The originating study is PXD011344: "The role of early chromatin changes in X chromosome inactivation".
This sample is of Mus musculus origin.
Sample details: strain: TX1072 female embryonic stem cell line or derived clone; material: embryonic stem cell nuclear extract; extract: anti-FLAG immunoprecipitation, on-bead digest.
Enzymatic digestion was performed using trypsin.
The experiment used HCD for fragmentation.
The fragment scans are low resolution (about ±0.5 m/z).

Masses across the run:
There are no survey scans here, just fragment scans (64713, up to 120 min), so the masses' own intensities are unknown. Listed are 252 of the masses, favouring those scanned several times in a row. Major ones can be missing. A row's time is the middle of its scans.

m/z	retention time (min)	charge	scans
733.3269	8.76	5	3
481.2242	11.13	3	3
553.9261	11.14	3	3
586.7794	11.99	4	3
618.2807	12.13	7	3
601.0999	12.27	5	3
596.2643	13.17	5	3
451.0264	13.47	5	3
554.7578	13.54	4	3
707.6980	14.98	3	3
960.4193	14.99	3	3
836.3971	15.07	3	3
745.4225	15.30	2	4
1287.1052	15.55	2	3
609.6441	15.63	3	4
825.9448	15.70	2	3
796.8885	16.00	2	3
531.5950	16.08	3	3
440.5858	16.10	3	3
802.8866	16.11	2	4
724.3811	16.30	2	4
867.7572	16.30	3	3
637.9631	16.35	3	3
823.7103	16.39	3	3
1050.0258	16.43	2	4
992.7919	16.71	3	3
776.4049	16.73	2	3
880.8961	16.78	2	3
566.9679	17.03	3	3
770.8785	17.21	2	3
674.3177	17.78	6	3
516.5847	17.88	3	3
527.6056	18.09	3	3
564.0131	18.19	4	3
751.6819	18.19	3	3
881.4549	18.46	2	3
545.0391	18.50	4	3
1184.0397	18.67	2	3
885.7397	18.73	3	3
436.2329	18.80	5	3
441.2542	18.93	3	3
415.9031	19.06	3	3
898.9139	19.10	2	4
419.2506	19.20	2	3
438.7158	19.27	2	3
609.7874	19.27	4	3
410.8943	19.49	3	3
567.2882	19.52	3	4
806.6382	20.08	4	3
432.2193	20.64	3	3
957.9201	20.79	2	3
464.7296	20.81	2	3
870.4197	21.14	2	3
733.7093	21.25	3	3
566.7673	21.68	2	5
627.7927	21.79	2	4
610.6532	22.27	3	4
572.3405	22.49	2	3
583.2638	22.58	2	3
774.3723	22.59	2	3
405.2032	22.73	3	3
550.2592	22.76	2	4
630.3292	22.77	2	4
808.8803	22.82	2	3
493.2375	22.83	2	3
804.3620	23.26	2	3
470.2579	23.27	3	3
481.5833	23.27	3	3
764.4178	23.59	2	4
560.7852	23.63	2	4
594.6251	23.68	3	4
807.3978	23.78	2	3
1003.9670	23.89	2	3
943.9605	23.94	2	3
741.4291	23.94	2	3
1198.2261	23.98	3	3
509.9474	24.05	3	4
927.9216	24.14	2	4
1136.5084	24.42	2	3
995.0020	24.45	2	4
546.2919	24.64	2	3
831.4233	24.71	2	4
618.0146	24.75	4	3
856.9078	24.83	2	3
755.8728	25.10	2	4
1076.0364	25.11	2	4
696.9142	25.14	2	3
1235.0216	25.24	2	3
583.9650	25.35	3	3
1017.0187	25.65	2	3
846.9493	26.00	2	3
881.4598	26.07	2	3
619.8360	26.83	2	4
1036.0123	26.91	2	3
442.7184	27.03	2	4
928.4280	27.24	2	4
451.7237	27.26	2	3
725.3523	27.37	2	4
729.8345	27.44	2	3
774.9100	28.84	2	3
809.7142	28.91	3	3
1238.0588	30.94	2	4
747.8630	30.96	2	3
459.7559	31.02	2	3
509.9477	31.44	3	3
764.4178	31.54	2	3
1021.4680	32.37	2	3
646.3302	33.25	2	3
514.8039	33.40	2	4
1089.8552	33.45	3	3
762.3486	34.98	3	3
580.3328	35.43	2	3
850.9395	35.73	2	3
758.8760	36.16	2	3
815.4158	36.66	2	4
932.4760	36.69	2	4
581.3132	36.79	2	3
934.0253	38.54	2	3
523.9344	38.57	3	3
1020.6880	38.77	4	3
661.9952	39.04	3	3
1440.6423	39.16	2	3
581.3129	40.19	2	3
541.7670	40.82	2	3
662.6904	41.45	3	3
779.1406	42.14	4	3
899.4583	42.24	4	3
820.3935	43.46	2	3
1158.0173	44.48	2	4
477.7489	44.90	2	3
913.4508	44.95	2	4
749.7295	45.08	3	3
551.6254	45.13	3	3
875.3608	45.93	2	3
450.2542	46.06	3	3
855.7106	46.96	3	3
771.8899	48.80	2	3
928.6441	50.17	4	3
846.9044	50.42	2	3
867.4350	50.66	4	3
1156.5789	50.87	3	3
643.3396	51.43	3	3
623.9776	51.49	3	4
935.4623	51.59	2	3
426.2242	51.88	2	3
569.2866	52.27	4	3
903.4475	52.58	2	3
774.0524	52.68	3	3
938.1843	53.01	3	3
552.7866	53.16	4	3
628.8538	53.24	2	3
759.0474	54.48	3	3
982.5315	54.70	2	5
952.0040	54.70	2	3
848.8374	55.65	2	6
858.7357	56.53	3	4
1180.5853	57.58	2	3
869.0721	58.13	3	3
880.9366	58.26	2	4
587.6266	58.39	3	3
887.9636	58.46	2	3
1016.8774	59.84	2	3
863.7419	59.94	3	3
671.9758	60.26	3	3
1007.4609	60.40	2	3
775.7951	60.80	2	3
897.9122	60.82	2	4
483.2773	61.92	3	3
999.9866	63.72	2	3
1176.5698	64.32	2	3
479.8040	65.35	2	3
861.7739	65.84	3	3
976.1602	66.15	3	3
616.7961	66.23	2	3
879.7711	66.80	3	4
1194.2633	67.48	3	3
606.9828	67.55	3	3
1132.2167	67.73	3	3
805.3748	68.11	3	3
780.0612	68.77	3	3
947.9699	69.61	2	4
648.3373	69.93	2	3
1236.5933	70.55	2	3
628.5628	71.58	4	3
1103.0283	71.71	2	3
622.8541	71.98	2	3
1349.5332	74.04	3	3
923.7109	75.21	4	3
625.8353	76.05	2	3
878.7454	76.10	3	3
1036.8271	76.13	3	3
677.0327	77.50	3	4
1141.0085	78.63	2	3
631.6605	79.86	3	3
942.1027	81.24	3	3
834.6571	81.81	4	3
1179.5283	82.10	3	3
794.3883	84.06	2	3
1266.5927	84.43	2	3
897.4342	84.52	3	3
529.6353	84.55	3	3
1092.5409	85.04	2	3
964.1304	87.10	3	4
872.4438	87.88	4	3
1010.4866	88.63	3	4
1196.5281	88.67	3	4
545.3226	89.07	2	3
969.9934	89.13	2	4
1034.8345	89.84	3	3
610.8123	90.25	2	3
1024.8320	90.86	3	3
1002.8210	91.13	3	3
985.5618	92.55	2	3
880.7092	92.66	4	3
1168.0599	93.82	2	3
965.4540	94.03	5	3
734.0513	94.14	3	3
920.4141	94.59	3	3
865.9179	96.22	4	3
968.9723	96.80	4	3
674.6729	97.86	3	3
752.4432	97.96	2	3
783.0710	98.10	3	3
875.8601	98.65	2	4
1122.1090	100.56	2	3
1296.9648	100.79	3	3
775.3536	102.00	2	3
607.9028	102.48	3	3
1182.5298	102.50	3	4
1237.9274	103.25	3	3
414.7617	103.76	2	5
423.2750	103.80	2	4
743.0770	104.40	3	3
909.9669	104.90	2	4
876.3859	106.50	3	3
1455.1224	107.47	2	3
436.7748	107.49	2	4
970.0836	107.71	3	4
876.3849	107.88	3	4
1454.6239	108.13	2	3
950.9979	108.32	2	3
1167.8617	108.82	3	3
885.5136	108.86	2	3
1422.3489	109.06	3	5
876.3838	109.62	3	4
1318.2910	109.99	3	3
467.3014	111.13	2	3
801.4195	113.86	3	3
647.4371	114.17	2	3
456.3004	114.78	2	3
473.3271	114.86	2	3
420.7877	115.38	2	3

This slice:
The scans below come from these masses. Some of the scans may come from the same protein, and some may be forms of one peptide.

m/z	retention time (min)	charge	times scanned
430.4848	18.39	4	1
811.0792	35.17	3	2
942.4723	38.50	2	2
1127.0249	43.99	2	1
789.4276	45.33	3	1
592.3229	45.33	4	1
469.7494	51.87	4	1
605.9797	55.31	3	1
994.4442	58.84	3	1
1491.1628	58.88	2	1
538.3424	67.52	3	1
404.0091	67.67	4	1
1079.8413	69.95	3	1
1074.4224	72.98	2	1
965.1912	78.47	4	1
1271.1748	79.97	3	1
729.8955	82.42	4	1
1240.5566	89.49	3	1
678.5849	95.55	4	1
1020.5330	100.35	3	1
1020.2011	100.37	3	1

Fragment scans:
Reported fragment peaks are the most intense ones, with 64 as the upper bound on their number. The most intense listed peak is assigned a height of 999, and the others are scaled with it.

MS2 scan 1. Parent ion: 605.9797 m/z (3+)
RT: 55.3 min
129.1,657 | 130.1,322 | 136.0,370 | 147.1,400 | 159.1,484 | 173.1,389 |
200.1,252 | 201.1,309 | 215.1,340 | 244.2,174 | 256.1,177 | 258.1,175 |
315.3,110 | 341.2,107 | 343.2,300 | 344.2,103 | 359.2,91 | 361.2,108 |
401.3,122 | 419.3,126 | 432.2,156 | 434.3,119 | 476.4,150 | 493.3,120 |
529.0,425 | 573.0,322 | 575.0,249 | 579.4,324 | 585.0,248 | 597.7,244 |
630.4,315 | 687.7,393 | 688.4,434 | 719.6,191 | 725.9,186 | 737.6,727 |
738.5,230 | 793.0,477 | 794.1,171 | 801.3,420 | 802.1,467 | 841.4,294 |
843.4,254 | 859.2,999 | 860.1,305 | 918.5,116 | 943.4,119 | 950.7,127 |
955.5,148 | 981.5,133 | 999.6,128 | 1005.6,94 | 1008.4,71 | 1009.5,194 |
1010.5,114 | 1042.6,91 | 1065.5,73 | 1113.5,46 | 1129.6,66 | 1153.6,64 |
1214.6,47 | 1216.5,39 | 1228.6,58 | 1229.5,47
Matches:
1. VDQVDDGREGLSLWVK [very high]
Protein: SUN domain-containing protein 1 (Sun1, Q9D666)
Assignments: {"y15++": 859.2, "y13++": 737.6, "y1-H2O+": 129.1, "imm W": 159.1, "y14++": 801.3, "y1+": 147.1, "y12++": 687.7, "b2+": 215.1, "y10++": 573.0, "y11++": 630.4, "b3+": 343.2, "y3+": 432.2, "b8-H2O++": 434.3, "a3+": 315.3}

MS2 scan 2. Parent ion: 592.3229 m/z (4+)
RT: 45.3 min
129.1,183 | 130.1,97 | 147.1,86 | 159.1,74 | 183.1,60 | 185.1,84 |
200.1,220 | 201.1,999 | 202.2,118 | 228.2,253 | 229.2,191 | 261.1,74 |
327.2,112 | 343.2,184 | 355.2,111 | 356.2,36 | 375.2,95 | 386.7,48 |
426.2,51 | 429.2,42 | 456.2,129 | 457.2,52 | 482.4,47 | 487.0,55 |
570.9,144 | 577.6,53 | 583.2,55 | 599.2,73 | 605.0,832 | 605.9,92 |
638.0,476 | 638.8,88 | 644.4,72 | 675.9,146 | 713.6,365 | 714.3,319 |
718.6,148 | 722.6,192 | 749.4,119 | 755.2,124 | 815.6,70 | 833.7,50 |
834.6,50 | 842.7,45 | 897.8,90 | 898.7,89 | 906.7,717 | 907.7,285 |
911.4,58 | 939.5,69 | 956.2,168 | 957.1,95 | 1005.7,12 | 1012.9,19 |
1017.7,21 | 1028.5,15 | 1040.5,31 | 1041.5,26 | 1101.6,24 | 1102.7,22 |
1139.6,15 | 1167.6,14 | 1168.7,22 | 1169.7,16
Matches:
1. DINLVPTRQEVEAEKQAALNK [very high]
Protein: Pleckstrin homology domain-containing family A member 6 (Plekha6, Q7TQG1)
Assignments: {"a2+": 201.1, "y16+++": 605.0, "y16++": 906.7, "y17+++": 638.0, "y19+++": 713.6, "b3+": 343.2, "y1-H2O+": 129.1, "y17++": 956.2, "b4+": 456.2, "y16-H2O++ or y16-NH3++": 897.8, "y1+": 147.1, "y2+": 261.1, "y6+": 644.4, "b4+ isotope": 457.2, "y7++": 386.7, "y10+": 1101.6}

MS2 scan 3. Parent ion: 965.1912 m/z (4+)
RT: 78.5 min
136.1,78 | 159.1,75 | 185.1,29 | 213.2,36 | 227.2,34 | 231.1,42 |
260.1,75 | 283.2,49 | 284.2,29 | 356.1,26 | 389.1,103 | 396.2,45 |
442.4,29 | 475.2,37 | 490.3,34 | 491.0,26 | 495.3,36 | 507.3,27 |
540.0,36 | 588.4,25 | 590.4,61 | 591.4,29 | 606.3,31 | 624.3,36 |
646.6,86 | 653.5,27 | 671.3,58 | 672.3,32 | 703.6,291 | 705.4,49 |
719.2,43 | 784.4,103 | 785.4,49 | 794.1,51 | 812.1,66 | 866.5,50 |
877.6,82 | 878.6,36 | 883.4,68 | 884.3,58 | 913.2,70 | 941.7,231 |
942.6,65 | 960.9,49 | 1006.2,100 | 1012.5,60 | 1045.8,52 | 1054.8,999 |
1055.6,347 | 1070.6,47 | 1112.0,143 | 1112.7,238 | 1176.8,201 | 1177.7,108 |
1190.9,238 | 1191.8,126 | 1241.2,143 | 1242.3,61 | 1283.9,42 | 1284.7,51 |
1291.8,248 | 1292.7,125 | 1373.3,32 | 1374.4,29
Matches:
1. MQEPGQIVETYTEEDPEGAMSVVSVETTDDGTTRR [very high]
Protein: Catenin delta-1 (Ctnnd1, P30999)
Assignments: {"y20++": 1054.8, "y20+++": 703.6, "y24++": 1291.8, "y18++": 941.7, "y22++": 1176.8, "y23++": 1241.2, "y21++": 1112.0, "b7+": 784.4, "b3+": 389.1, "y19++": 1006.2, "y16++": 877.6, "imm Y": 136.1, "b2+": 260.1, "y17++": 913.2, "b8+": 883.4, "y15++": 812.1, "y5+": 590.4, "b9+": 1012.5, "b6+": 671.3, "b8-NH3+": 866.5, "b7+ isotope": 785.4, "y6+": 705.4, "b6+ isotope": 672.3, "y25++": 1373.3, "y5+ isotope": 591.4}

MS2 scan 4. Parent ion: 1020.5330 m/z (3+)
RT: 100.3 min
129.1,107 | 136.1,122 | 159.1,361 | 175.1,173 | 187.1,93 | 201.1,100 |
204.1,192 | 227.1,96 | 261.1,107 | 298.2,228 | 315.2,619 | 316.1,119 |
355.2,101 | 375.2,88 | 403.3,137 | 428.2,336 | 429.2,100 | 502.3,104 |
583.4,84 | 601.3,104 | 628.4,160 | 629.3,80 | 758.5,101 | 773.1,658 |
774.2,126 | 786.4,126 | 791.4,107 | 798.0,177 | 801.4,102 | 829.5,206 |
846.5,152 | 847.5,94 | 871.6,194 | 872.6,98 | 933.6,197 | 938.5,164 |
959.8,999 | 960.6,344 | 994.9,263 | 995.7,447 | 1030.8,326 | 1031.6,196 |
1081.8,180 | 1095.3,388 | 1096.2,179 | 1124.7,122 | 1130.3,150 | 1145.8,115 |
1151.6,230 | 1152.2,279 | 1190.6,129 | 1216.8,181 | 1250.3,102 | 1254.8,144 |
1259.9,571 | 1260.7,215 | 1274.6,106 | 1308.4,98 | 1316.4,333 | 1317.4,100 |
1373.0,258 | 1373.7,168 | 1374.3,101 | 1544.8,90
Matches:
1. WQLLSELEAAPYLPQEEKSPLFSVQR as its M+1 isotope [moderate]
Protein: General transcription factor 3C polypeptide 2 (Gtf3c2, Q8BL74), if the peptide is right
Assignments: {"y16++": 959.8, "y13++": 773.1, "b2+": 315.2, "y22++": 1259.9, "y19++": 1095.3, "imm W": 159.1, "b3+": 428.2, "y23++": 1316.4, "y18++": 1030.8, "y17++": 994.9, "y24++": 1373.0, "y20++": 1151.6, "b2-NH3+": 298.2, "y14++ or y7-NH3+": 829.5, "y8+": 933.6, "y1+": 175.1, "a12+": 1373.7, "b5+": 628.4, "y7+": 846.5, "y10+": 1190.6, "imm Y": 136.1, "b3+ isotope": 429.2, "y7+ isotope": 847.5, "y13+": 1544.8, "y6++": 375.2, "b5+ isotope": 629.3}

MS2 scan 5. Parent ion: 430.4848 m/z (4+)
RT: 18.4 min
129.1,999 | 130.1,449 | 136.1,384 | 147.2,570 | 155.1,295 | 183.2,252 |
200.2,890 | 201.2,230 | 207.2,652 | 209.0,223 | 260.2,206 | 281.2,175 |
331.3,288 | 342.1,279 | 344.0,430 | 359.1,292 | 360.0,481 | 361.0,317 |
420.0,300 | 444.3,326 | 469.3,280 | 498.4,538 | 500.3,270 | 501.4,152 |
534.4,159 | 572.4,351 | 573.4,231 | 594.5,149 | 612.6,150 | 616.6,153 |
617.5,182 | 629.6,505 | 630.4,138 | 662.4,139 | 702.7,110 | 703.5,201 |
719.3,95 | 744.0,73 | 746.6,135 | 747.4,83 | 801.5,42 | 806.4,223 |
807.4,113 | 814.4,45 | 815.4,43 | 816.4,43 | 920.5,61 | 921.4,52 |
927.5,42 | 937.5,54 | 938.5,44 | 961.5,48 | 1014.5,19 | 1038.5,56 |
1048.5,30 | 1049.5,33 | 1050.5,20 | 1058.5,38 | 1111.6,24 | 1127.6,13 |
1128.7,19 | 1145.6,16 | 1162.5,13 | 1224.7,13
Matches:
1. NISFGRDQDNKIAIK [very high]
Protein: Catenin delta-1 (Ctnnd1, P30999)
Assignments: {"y1-H2O+": 129.1, "a2+": 200.2, "y1+": 147.2, "y13+++": 498.4, "y11++": 629.6, "y6++": 344.0, "y5+": 572.4, "y4+": 444.3, "y11+++": 420.0, "y3+": 331.3, "y12+++": 469.3, "y2+": 260.2, "y13++": 746.6, "y12++": 702.7, "y7+": 801.5}

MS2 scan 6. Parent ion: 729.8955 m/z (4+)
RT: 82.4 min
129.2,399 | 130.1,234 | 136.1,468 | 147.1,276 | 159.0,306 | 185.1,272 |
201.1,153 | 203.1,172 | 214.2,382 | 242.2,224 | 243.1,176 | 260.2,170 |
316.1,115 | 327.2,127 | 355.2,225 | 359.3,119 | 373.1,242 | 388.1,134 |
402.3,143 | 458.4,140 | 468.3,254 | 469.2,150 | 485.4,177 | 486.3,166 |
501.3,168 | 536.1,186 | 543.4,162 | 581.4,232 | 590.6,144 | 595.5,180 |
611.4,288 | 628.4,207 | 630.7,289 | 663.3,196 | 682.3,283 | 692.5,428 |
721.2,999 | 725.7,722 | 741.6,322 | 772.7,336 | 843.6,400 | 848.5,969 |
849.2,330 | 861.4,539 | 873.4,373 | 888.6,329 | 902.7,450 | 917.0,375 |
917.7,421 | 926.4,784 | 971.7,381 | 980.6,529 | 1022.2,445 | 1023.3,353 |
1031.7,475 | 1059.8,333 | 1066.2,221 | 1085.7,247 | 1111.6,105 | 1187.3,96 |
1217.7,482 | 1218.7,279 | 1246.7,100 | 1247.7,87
Matches:
1. AGSRDEEQPLLDRVQHLELELNLLK as its M+1 isotope [high]
2. AGSRDEEQPLLDRVQ(deam)HLELELNLLK [very low]
The extra dalton could be deamidation or an isotope peak.
Protein: SUN domain-containing protein 1 (Sun1, Q9D666)
Assignments, taking the likeliest candidate: {"y17++": 1022.2, "b2+": 129.2, "y8+": 971.7, "b8+": 873.4, "y10++ or b16+++": 611.4, "y1+": 147.1, "y3+ or b7++": 373.1, "b4-NH3+ or y3-H2O+": 355.2, "y2-H2O+": 242.2, "y13+++": 536.1, "y2+": 260.2}

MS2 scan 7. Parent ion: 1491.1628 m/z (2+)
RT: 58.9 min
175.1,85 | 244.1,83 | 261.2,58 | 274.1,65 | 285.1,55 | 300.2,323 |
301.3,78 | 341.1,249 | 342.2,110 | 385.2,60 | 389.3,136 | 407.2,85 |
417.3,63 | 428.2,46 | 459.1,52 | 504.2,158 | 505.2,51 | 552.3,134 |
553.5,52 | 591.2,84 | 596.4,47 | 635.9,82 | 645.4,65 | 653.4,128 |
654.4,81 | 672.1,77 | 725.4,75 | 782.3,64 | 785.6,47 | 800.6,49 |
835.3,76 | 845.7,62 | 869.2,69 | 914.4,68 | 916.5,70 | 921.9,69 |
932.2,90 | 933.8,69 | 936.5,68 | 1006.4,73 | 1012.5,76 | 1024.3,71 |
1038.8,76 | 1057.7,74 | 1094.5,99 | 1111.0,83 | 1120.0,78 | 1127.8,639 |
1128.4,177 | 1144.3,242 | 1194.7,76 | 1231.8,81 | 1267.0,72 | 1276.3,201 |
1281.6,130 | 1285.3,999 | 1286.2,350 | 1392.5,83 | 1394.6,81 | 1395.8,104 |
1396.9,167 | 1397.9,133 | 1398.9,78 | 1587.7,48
Matches:
1. ADLIPYQDSPEDQDYSSTSSETPNPPK [very high]
Protein: General transcription factor 3C polypeptide 2 (Gtf3c2, Q8BL74)
Assignments: {"y23++": 1285.3, "b3+": 300.2, "y3+": 341.1, "y11+": 1144.3, "y5+": 552.3, "y6+": 653.4, "y2+": 244.1, "y13+": 1394.6, "y10+": 1057.7, "b8+": 916.5, "a6+": 645.4, "y7+": 782.3, "a4+": 385.2, "y5+ isotope": 553.5, "b14+": 1587.7}

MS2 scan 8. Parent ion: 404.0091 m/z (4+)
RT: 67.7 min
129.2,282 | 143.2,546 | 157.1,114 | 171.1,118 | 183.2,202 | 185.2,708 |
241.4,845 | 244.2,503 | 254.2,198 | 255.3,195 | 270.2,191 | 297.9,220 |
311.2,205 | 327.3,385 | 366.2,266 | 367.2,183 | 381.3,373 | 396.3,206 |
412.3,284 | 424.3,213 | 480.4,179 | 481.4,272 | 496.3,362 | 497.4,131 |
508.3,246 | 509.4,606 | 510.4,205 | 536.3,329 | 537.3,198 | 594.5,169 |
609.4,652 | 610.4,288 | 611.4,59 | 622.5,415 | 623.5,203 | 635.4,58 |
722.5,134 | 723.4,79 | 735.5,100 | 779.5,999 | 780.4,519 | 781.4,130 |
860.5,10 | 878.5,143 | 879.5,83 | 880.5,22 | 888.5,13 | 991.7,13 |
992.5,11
Matches:
1. LKGIPILVGLLDHPK [very high]
Protein: Catenin delta-1 (Ctnnd1, P30999)
Assignments: {"y7+": 779.5, "y5+": 609.4, "b5+": 509.4, "y7+ isotope": 780.4, "y2+": 244.2, "b6+": 622.5, "y3+": 381.3, "y4+": 496.3, "y5+ isotope": 610.4, "b4+": 412.3, "y1-H2O+": 129.2, "a5+": 481.4, "b5+ isotope": 510.4, "b6+ isotope": 623.5, "a6+": 594.5, "y8+": 878.5, "y6+": 722.5, "y4+ isotope": 497.4, "b7+": 735.5, "y8+ isotope": 879.5, "y6+ isotope": 723.4, "y9+": 991.7}

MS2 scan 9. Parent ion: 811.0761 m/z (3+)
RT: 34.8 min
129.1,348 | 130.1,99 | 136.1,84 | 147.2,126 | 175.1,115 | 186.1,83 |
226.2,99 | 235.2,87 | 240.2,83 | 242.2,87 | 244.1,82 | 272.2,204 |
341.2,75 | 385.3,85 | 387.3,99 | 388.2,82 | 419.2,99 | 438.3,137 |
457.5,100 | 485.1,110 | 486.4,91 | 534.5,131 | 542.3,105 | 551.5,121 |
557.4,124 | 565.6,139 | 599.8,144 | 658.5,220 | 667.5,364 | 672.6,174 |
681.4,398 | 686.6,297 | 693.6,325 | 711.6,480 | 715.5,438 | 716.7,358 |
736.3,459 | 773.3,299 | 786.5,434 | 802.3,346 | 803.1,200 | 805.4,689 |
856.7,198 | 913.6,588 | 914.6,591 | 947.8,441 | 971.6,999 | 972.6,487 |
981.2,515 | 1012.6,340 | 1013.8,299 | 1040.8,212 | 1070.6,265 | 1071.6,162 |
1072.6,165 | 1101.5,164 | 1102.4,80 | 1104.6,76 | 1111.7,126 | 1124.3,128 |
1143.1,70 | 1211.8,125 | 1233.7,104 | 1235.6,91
Matches:
1. DFRKN(deam)GNGGPGPYVGQAGTATLPR [low]
2. DFRKNGN(deam)GGPGPYVGQAGTATLPR [low]
Localization is not certain.
Protein: Catenin delta-1 (Ctnnd1, P30999)
Assignments, taking the likeliest candidate: {"y10+": 971.6, "precursor-H2O+++": 805.4, "y9+": 914.6, "y10+ isotope": 972.6, "y7+": 715.5, "y8+": 786.5, "b13++": 681.4, "y11+": 1070.6, "y6+": 658.5, "y2+": 272.2, "b13-H2O++": 672.6, "b11+": 1101.5, "y11+ isotope": 1071.6, "b12++": 599.8, "y5+": 557.4, "b11++": 551.5, "y1+": 175.1, "y12+": 1233.7, "b3+": 419.2, "y4+": 486.4, "a2+": 235.2, "y3+": 385.3, "imm Y": 136.1, "b11+ isotope": 1102.4}

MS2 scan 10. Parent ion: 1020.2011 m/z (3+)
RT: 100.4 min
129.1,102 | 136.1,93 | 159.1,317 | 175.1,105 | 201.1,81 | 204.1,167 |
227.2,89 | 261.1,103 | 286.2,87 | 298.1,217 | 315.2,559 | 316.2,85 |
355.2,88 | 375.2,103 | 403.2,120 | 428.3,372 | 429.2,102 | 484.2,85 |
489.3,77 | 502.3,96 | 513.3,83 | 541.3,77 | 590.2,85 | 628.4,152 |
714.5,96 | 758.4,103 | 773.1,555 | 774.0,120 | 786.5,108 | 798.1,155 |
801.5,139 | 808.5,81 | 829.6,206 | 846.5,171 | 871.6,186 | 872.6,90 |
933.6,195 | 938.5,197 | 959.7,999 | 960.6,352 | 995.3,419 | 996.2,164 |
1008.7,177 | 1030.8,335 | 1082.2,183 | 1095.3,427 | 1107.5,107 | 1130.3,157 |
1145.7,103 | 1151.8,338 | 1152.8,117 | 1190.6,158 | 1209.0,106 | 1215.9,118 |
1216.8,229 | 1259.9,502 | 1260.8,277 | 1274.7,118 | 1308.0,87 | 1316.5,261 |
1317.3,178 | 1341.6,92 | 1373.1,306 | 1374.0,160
Matches:
1. WQLLSELEAAPYLPQEEKSPLFSVQR [very high]
Protein: General transcription factor 3C polypeptide 2 (Gtf3c2, Q8BL74)
Assignments: {"y16++": 959.7, "b2+": 315.2, "y13++": 773.1, "y22++": 1259.9, "y19++": 1095.3, "y17++": 995.3, "b3+": 428.3, "y20++": 1151.8, "y18++": 1030.8, "imm W": 159.1, "y24++": 1373.1, "y23++": 1316.5, "b2-NH3+": 298.1, "y14++": 829.6, "y8+": 933.6, "y7+": 846.5, "y10+": 1190.6, "b5+": 628.4, "b19++": 1107.5, "y1+": 175.1, "y6++": 375.2, "b13++": 758.4, "b3+ isotope": 429.2, "imm Y": 136.1, "y2-NH3+": 286.2, "a4+": 513.3, "b4+": 541.3, "y4+": 489.3}

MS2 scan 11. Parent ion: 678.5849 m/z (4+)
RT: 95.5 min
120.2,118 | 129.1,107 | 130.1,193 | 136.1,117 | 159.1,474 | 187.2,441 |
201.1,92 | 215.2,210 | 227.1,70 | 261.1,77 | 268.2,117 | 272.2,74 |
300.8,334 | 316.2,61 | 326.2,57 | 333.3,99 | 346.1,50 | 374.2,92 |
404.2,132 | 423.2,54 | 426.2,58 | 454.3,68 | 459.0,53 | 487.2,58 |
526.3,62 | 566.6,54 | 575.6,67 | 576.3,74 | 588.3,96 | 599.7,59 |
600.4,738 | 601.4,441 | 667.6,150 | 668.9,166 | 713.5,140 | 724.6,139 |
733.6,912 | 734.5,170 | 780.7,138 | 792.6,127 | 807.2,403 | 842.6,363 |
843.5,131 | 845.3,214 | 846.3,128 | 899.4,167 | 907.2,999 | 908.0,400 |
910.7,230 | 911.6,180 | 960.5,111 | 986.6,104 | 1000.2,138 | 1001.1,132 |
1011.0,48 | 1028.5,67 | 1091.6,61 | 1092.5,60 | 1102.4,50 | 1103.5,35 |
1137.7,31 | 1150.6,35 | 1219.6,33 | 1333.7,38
Matches:
1. DLREQHHSFWEFAEWIPVAWK [very high]
Protein: General transcription factor 3C polypeptide 2 (Gtf3c2, Q8BL74)
Assignments: {"b14++": 907.2, "b11++ or y17+++": 733.6, "y5+": 600.4, "imm W": 159.1, "b12++": 807.2, "b13++": 842.6, "y5++": 300.8, "y1-NH3+": 130.1, "y7+ or b7-NH3+": 899.4, "b10++": 668.9, "y6+": 713.5, "b11-H2O++": 724.6, "b15++": 1000.2, "y3+": 404.2, "imm F": 120.2, "y1-H2O+": 129.1, "y2+": 333.3, "a2+": 201.1, "y8+": 1028.5, "y2-NH3+": 316.2, "b7++": 459.0, "b9+": 1150.6}

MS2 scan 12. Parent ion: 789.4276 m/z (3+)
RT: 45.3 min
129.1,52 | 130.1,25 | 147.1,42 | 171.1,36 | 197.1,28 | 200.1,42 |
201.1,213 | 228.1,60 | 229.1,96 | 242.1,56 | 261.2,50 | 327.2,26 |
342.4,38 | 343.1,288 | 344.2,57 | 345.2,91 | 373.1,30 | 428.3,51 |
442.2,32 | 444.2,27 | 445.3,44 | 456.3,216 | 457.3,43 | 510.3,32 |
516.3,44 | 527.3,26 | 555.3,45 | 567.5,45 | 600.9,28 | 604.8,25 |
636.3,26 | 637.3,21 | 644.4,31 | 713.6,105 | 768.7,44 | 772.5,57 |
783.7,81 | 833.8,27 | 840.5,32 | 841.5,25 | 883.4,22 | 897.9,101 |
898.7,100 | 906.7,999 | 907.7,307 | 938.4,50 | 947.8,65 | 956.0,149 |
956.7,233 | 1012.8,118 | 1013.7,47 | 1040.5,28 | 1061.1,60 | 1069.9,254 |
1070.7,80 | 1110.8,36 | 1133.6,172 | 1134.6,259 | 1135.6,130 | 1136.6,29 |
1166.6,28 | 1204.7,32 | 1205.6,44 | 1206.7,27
The same neutral mass as scan 2, at another charge and at about the same time. The peaks in common include that scan's b3+, b4+, y1+, y2+, y6+, y16++, y17++ and y19+++.
Matches:
1. DINLVPTRQEVEAEKQAALNK [very high]
Protein: Pleckstrin homology domain-containing family A member 6 (Plekha6, Q7TQG1)
Assignments: {"y16++": 906.7, "b3+": 343.1, "y19++": 1069.9, "b4+": 456.3, "a2+": 201.1, "y17++": 956.0, "y18++": 1012.8, "y19+++": 713.6, "y16-H2O++ or y16-NH3++": 897.9, "b2+": 229.1, "precursor-H2O+++": 783.7, "y7+": 772.5, "y1-H2O+": 129.1, "y2+": 261.2, "b5+": 555.3, "y5+": 516.3, "y4+": 445.3, "b4+ isotope": 457.3, "y1+": 147.1, "b20++": 1110.8, "y6+": 644.4, "b10+": 1166.6, "y11++": 600.9}

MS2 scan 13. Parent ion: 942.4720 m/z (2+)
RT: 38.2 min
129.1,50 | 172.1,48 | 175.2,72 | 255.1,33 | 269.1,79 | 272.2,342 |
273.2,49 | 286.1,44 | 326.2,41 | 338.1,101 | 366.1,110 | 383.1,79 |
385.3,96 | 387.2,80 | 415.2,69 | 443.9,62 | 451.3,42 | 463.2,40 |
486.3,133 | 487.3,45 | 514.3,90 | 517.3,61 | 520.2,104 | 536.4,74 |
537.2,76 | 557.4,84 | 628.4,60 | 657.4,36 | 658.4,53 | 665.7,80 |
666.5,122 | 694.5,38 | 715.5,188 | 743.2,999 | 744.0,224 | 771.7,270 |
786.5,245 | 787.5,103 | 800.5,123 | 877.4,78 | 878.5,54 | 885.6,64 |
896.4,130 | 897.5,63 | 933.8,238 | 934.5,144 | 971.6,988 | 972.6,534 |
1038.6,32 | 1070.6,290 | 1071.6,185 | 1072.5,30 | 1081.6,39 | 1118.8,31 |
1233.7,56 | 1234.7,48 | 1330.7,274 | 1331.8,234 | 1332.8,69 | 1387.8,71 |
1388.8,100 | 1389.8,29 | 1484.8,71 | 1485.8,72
Matches:
1. NGNGGPGPYVGQAGTATLPR [very high]
Protein: Catenin delta-1 (Ctnnd1, P30999)
Assignments: {"y15++": 743.2, "y10+": 971.6, "y10+ isotope": 972.6, "y2+": 272.2, "y11+": 1070.6, "y13+": 1330.7, "y16++": 771.7, "y8+": 786.5, "precursor-H2O++": 933.8, "y13+ isotope": 1331.8, "y7+": 715.5, "y11+ isotope": 1071.6, "y4+": 486.3, "b10-NH3+": 896.4, "y8+ isotope": 787.5, "y3+": 385.3, "y5+": 557.4, "b5-NH3+": 383.1, "b3-NH3+": 269.1, "b7-NH3+": 537.2, "y1+": 175.2, "y15+ isotope": 1485.8, "y14+": 1387.8, "y15+": 1484.8, "y12+": 1233.7, "y6+": 658.4, "b2+": 172.1, "y12+ isotope": 1234.7, "y4+ isotope": 487.3, "b3+": 286.1, "b4-NH3+": 326.2, "b12-NH3+": 1081.6, "y14++": 694.5, "y2-NH3+": 255.1}

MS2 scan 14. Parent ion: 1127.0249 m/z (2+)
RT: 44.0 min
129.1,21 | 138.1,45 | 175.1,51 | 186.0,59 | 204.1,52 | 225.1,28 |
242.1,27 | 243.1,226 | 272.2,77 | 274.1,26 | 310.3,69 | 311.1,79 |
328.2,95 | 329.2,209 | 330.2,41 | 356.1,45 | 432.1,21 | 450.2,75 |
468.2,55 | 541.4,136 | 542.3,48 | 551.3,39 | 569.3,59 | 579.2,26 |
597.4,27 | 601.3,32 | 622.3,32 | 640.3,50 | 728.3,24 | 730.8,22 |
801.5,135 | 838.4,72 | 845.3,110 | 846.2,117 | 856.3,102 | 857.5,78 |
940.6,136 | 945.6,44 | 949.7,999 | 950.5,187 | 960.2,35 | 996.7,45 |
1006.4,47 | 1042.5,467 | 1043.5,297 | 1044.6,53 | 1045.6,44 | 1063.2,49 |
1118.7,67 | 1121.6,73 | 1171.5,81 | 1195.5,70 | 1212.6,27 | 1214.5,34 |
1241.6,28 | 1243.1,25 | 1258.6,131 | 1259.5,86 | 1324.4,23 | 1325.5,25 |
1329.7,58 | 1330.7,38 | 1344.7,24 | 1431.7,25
Matches:
1. ANGLPSGPETASEPGSPYPDGPR [very high]
Protein: Pleckstrin homology domain-containing family A member 6 (Plekha6, Q7TQG1)
Assignments: {"y19++": 949.7, "y10+": 1042.5, "y10+ isotope": 1043.5, "b3+": 243.1, "y3+": 329.2, "y5+": 541.4, "y19-H2O++": 940.6, "y7+": 801.5, "y12+": 1258.6, "a4+": 328.2, "y12+ isotope": 1259.5, "y11+": 1171.5, "y3-H2O+": 311.1, "y2+": 272.2, "a7+": 569.3, "b2+": 186.0, "y13+": 1329.7, "y1+": 175.1, "y5+ isotope": 542.3, "b4+": 356.1, "y9+": 945.6, "y13+ isotope": 1330.7, "y12-NH3+": 1241.6, "b3-H2O+": 225.1, "b7+": 597.4, "b7-H2O+": 579.2}

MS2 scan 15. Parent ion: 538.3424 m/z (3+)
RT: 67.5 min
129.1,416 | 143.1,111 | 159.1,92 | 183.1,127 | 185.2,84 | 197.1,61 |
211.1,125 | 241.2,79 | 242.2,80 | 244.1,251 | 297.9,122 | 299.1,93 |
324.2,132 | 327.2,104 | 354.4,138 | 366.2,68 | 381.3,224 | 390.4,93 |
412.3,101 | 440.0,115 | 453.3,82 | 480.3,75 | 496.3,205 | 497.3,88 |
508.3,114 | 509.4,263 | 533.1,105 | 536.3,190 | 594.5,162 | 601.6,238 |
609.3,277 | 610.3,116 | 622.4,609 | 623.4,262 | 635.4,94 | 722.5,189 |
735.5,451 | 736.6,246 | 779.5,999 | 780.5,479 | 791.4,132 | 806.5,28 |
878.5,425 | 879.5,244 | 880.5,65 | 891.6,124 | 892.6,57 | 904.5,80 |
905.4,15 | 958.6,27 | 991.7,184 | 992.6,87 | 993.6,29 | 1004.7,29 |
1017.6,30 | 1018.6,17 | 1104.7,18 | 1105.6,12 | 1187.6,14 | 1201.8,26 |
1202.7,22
Same neutral mass as scan 8, at another charge and at about the same time. The peaks in common include scan 8's y2+, y3+, y4+, y5+, y6+, y7+, y8+ and y9+.
Matches:
1. LKGIPILVGLLDHPK [very high]
Protein: Catenin delta-1 (Ctnnd1, P30999)
Assignments: {"y7+": 779.5, "b6+": 622.4, "y7+ isotope": 780.5, "b7+": 735.5, "y8+": 878.5, "y1-H2O+": 129.1, "y5+": 609.3, "b5+": 509.4, "b6+ isotope": 623.4, "y2+": 244.1, "b7+ isotope": 736.6, "y8+ isotope": 879.5, "y11++": 601.6, "y3+": 381.3, "y4+": 496.3, "y6+": 722.5, "y9+": 991.7, "b9+": 891.6, "y5+ isotope": 610.3, "y8++": 440.0, "b4+": 412.3, "y7++": 390.4, "y4+ isotope": 497.3, "y9+ isotope": 992.6, "b2+": 242.2, "b9+ isotope": 892.6, "b10+": 1004.7, "y11+": 1201.8, "y11+ isotope": 1202.7, "y10+": 1104.7, "y10+ isotope": 1105.6}

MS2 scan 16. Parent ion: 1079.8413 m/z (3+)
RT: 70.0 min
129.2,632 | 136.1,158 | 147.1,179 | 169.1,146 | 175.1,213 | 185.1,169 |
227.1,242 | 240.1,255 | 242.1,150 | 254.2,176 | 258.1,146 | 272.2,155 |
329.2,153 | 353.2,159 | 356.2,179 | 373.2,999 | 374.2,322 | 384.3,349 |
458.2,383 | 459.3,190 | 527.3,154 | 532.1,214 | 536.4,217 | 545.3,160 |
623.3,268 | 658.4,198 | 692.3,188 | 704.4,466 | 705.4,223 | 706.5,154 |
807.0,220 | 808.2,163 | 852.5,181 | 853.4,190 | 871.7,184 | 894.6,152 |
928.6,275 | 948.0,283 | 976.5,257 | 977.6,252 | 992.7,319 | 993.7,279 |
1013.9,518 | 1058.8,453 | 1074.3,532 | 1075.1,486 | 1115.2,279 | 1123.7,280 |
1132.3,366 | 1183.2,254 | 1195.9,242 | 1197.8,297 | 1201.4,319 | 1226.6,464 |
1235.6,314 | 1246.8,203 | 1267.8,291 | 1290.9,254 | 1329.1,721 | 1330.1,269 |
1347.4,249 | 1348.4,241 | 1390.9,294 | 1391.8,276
Matches:
1. AEKESLESALMGTHQELEMFGSQPAYPEK [very high]
Protein: Pleckstrin homology domain-containing family A member 6 (Plekha6, Q7TQG1)
Assignments: {"y3+": 373.2, "y1-H2O+": 129.2, "precursor-H2O+++": 1074.3, "y6+": 704.4, "y22++": 1226.6, "b4+": 458.2, "y3+ isotope": 374.2, "b18++": 992.7, "y25++": 1390.9, "b23++": 1267.8, "y10+": 1123.7, "y9+": 976.5, "y23++": 1290.9, "y24++": 1347.4, "y6+ isotope": 705.4, "b15++": 807.0, "y4+": 536.4, "b12+": 1246.8, "b6+": 658.4, "b16++": 871.7, "y1+": 147.1, "y3-NH3+": 356.2, "b5+": 545.3, "imm Y": 136.1, "b5-H2O+": 527.3, "b3+": 329.2, "y2-H2O+": 258.1}

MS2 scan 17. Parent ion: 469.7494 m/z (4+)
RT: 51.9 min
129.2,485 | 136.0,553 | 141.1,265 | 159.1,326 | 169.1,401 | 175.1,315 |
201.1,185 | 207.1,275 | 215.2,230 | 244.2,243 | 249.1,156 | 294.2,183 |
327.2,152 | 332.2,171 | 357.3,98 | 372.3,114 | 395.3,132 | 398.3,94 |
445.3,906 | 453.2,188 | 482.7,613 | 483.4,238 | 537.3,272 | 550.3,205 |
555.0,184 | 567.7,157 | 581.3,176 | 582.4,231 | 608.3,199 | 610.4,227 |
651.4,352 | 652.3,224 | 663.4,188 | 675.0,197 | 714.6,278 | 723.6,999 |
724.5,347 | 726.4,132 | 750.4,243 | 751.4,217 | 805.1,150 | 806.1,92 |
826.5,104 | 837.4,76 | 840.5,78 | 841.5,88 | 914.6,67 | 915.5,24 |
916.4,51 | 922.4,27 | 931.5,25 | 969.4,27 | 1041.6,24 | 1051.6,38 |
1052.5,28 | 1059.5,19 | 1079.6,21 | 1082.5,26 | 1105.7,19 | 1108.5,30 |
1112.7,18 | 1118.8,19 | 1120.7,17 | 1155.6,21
Matches:
1. VPAYPEVFRDGLHTFK [very high]
Protein: Pleckstrin homology domain-containing family A member 6 (Plekha6, Q7TQG1)
Assignments: {"y12++": 723.6, "y12+++": 482.7, "imm Y": 136.0, "y1-H2O+": 129.2, "a2+": 169.1, "y12-H2O++": 714.6, "y13+++": 537.3, "y10++": 610.4, "y11++": 675.0, "y2+": 294.2, "y13++": 805.1, "y3+": 395.3, "y14++": 840.5, "b9-H2O+": 1041.6, "b9+": 1059.5, "y9+": 1120.7}

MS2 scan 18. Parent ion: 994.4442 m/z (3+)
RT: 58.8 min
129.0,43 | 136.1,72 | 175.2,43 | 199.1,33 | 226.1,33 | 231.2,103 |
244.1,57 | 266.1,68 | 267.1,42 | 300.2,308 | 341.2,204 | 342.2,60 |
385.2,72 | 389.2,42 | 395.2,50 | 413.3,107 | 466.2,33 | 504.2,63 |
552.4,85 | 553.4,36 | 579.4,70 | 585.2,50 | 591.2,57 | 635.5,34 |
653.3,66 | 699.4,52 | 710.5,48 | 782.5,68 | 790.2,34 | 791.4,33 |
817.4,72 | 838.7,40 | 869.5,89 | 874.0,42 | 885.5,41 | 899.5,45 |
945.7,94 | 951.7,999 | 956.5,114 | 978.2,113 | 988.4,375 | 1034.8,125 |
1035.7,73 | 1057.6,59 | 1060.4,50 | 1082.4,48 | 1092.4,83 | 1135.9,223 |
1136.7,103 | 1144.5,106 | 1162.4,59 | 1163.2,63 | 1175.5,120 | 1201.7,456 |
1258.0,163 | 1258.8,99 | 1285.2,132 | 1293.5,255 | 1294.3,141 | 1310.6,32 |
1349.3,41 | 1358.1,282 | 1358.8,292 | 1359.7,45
The same neutral mass as scan 7, at another charge and at about the same time. Shared peaks include scan 7's y2+, y3+, y5+, y6+, y7+, y10+, y11+ and y23++.
Matches:
1. ADLIPYQDSPEDQDYSSTSSETPNPPK [high]
Protein: General transcription factor 3C polypeptide 2 (Gtf3c2, Q8BL74)
Assignments: {"a11+": 1201.7, "precursor-H2O+++": 988.4, "b3+": 300.2, "y3+": 341.2, "y23++": 1285.2, "y9+": 956.5, "b4+": 413.3, "y11+": 1144.5, "y8+": 869.5, "y5+": 552.4, "imm Y": 136.1, "y7+": 782.5, "y6+": 653.3, "y10+": 1057.6, "y2+": 244.1, "b4-H2O+": 395.2, "b8-NH3+": 899.5, "y1-H2O+": 129.0, "y5+ isotope": 553.4, "y2-H2O+": 226.1}

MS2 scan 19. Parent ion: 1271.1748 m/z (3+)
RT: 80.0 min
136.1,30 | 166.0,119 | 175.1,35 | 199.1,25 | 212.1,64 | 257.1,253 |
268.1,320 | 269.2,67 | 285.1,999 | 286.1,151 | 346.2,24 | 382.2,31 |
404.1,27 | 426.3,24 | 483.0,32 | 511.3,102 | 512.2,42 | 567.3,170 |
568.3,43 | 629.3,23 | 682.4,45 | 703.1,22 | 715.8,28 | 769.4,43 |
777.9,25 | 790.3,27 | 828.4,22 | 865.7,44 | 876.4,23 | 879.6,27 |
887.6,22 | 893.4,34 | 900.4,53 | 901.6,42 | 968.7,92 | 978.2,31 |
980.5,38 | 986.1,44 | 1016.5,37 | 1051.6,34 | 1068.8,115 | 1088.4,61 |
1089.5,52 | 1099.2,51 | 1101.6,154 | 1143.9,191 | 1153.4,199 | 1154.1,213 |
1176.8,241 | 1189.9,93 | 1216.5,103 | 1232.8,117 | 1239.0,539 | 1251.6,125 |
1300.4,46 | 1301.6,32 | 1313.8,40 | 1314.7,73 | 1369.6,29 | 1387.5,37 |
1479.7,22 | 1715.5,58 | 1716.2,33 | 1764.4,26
Matches:
1. FHPEPYGLEDDQRS(ph)MGYDDLDYGMMSDYGTAR [low]
2. FHPEPYGLEDDQRSMGY(ph)DDLDYGMMSDYGTAR [very low]
3. FHPEPY(ph)GLEDDQRSMGYDDLDYGMMSDYGTAR [very low]
Localization is not certain.
Protein: Catenin delta-1 (Ctnnd1, P30999), if the peptide is right
Assignments, taking the likeliest candidate: {"b2+": 285.1, "precursor-H3PO4+++": 1239.0, "b2-NH3+": 268.1, "a2+": 257.1, "y30+++": 1176.8, "y5+": 567.3, "y11+": 1251.6, "y27+++ or y28-H3PO4+++": 1068.8, "y31-H2O+++ or y31-NH3+++": 1216.5, "b4+": 511.3, "b30+++ or y31-H3PO4+++": 1189.9, "y10+": 1088.4, "y8+": 900.4, "y10+ isotope": 1089.5, "y6+": 682.4, "y5+ isotope": 568.3, "y7+": 769.4, "b4+ isotope": 512.2, "b22-H3PO4++": 1313.8, "y1+": 175.1, "b15-H3PO4++": 893.4, "b3+": 382.2, "imm Y": 136.1, "y4+": 404.1, "y30++": 1764.4, "b7+": 828.4, "y13+": 1479.7}

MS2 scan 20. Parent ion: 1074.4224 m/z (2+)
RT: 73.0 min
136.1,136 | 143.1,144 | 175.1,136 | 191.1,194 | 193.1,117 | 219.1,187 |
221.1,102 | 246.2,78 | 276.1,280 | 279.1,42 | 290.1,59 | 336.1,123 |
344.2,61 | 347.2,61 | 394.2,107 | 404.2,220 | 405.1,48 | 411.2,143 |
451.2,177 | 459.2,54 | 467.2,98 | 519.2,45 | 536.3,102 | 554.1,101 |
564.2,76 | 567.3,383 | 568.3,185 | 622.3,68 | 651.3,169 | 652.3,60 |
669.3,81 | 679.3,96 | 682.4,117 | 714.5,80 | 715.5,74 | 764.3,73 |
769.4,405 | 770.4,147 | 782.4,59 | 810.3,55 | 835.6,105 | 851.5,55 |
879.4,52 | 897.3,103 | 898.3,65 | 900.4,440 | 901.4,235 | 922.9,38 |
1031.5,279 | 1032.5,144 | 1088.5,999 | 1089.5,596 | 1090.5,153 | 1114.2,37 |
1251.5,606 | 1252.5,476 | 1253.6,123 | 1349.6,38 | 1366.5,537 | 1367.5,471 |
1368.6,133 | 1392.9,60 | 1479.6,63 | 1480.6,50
Matches:
1. SMGYDDLDYGMMSDYGTAR [very high]
Protein: Catenin delta-1 (Ctnnd1, P30999)
Assignments: {"y10+": 1088.5, "y11+": 1251.5, "y10+ isotope": 1089.5, "y12+": 1366.5, "y11+ isotope": 1252.5, "y12+ isotope": 1367.5, "y8+": 900.4, "y7+": 769.4, "y5+": 567.3, "b3+": 276.1, "y9+": 1031.5, "y8+ isotope": 901.4, "y4+": 404.2, "a2+": 191.1, "b2+": 219.1, "y5+ isotope": 568.3, "b6-H2O+": 651.3, "y7+ isotope": 770.4, "y9+ isotope": 1032.5, "a4+": 411.2, "y1+": 175.1, "imm Y": 136.1, "y6+": 682.4, "b8+": 897.3, "b5+": 554.1, "b6+": 669.3, "y2+": 246.2, "b7-H2O+": 764.3, "b8+ isotope": 898.3, "y13+": 1479.6, "y3+": 347.2, "b6-H2O+ isotope": 652.3, "b7+": 782.4, "b8-H2O+": 879.4, "y13+ isotope": 1480.6, "y4+ isotope": 405.1, "y12-NH3+": 1349.6}

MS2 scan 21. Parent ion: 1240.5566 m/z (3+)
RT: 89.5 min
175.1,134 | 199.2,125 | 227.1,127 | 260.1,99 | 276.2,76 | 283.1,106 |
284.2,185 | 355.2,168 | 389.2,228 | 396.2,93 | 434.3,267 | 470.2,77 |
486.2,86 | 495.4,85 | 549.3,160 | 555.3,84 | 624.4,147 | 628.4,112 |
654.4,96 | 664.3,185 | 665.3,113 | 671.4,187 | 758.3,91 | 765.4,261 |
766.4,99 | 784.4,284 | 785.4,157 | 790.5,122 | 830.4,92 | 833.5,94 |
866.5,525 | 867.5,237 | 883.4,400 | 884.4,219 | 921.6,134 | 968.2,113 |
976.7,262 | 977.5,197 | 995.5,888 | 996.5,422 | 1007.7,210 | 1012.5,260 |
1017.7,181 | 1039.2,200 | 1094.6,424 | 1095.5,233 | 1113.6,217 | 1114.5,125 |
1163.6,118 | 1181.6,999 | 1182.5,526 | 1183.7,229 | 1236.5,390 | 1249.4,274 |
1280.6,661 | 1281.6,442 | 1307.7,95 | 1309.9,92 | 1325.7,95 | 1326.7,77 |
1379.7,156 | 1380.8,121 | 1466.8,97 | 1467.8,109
Matches:
1. MQEPGQIVETYTEEDPEGAM(ox)SVVSVETTDDGTTR as its M+2 isotope [high]
Protein: Catenin delta-1 (Ctnnd1, P30999)
Assignments: {"y11+": 1181.6, "y9+": 995.5, "y12+": 1280.6, "y11+ isotope": 1182.5, "y8+": 866.5, "y12+ isotope": 1281.6, "y10+": 1094.6, "y9+ isotope": 996.5, "b8+": 883.4, "b7+": 784.4, "y4+": 434.3, "y7+": 765.4, "b9+": 1012.5, "y8+ isotope": 867.5, "b3+": 389.2, "b8+ isotope": 884.4, "b10+": 1113.6, "b6+": 671.4, "y6+": 664.3, "b18++": 1017.7, "y5+": 549.3, "b7+ isotope": 785.4, "y13+": 1379.7, "y1+": 175.1, "b10+ isotope": 1114.5, "y13+ isotope": 1380.8, "y11-H2O+": 1163.6, "y27++": 1467.8, "b2+": 260.1, "y14+": 1466.8, "b6-NH3+": 654.4, "b4+": 486.2, "y2+": 276.2}

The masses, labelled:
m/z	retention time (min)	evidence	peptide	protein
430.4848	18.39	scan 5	NISFGRDQDNKIAIK	Ctnnd1
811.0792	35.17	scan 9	DFRKN(deam)GNGGPGPYVGQAGTATLPR (site uncertain)	Ctnnd1
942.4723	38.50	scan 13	NGNGGPGPYVGQAGTATLPR	Ctnnd1
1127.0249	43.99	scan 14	ANGLPSGPETASEPGSPYPDGPR	Plekha6
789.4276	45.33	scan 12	DINLVPTRQEVEAEKQAALNK	Plekha6
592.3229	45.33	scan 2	DINLVPTRQEVEAEKQAALNK	Plekha6
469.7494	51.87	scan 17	VPAYPEVFRDGLHTFK	Plekha6
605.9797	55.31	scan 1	VDQVDDGREGLSLWVK	Sun1
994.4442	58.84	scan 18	ADLIPYQDSPEDQDYSSTSSETPNPPK	Gtf3c2
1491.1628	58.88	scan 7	ADLIPYQDSPEDQDYSSTSSETPNPPK	Gtf3c2
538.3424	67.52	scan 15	LKGIPILVGLLDHPK	Ctnnd1
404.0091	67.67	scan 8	LKGIPILVGLLDHPK	Ctnnd1
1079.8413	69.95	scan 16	AEKESLESALMGTHQELEMFGSQPAYPEK	Plekha6
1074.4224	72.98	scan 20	SMGYDDLDYGMMSDYGTAR	Ctnnd1
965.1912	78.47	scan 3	MQEPGQIVETYTEEDPEGAMSVVSVETTDDGTTRR	Ctnnd1
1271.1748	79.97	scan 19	FHPEPYGLEDDQRS(ph)MGYDDLDYGMMSDYGTAR (uncertain)	Ctnnd1, if the peptide is right
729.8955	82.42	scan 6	AGSRDEEQPLLDRVQHLELELNLLK as its M+1 isotope	Sun1
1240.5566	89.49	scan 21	MQEPGQIVETYTEEDPEGAM(ox)SVVSVETTDDGTTR as its M+2 isotope	Ctnnd1
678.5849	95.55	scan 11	DLREQHHSFWEFAEWIPVAWK	Gtf3c2
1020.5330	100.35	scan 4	WQLLSELEAAPYLPQEEKSPLFSVQR as its M+1 isotope (uncertain)	Gtf3c2, if the peptide is right
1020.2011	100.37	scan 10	WQLLSELEAAPYLPQEEKSPLFSVQR	Gtf3c2

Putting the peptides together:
- Scans 1 and 6: 2 peptides of SUN domain-containing protein 1 (Sun1, Q9D666). These scans cover residues 522-537 and 598-622 of its 913 residues.
- Scans 2, 12, 14, 16 and 17: 4 peptides of Pleckstrin homology domain-containing family A member 6 (Plekha6, Q7TQG1). These scans cover residues 236-258, 583-598, 630-658 and 871-891 of its 1173 residues.
- Scans 3, 5, 8, 9, 13, 15, 20 and 21: 7 peptides of Catenin delta-1 (Ctnnd1, P30999). These scans cover residues 102-136, 181-204, 288-306, 407-421 and 434-448 of its 938 residues. Scan 19 may belong here too.
- Scans 7, 10, 11 and 18: 3 peptides of General transcription factor 3C polypeptide 2 (Gtf3c2, Q8BL74). These scans cover residues 312-358 and 753-779 of its 907 residues. Scan 4 may belong here too.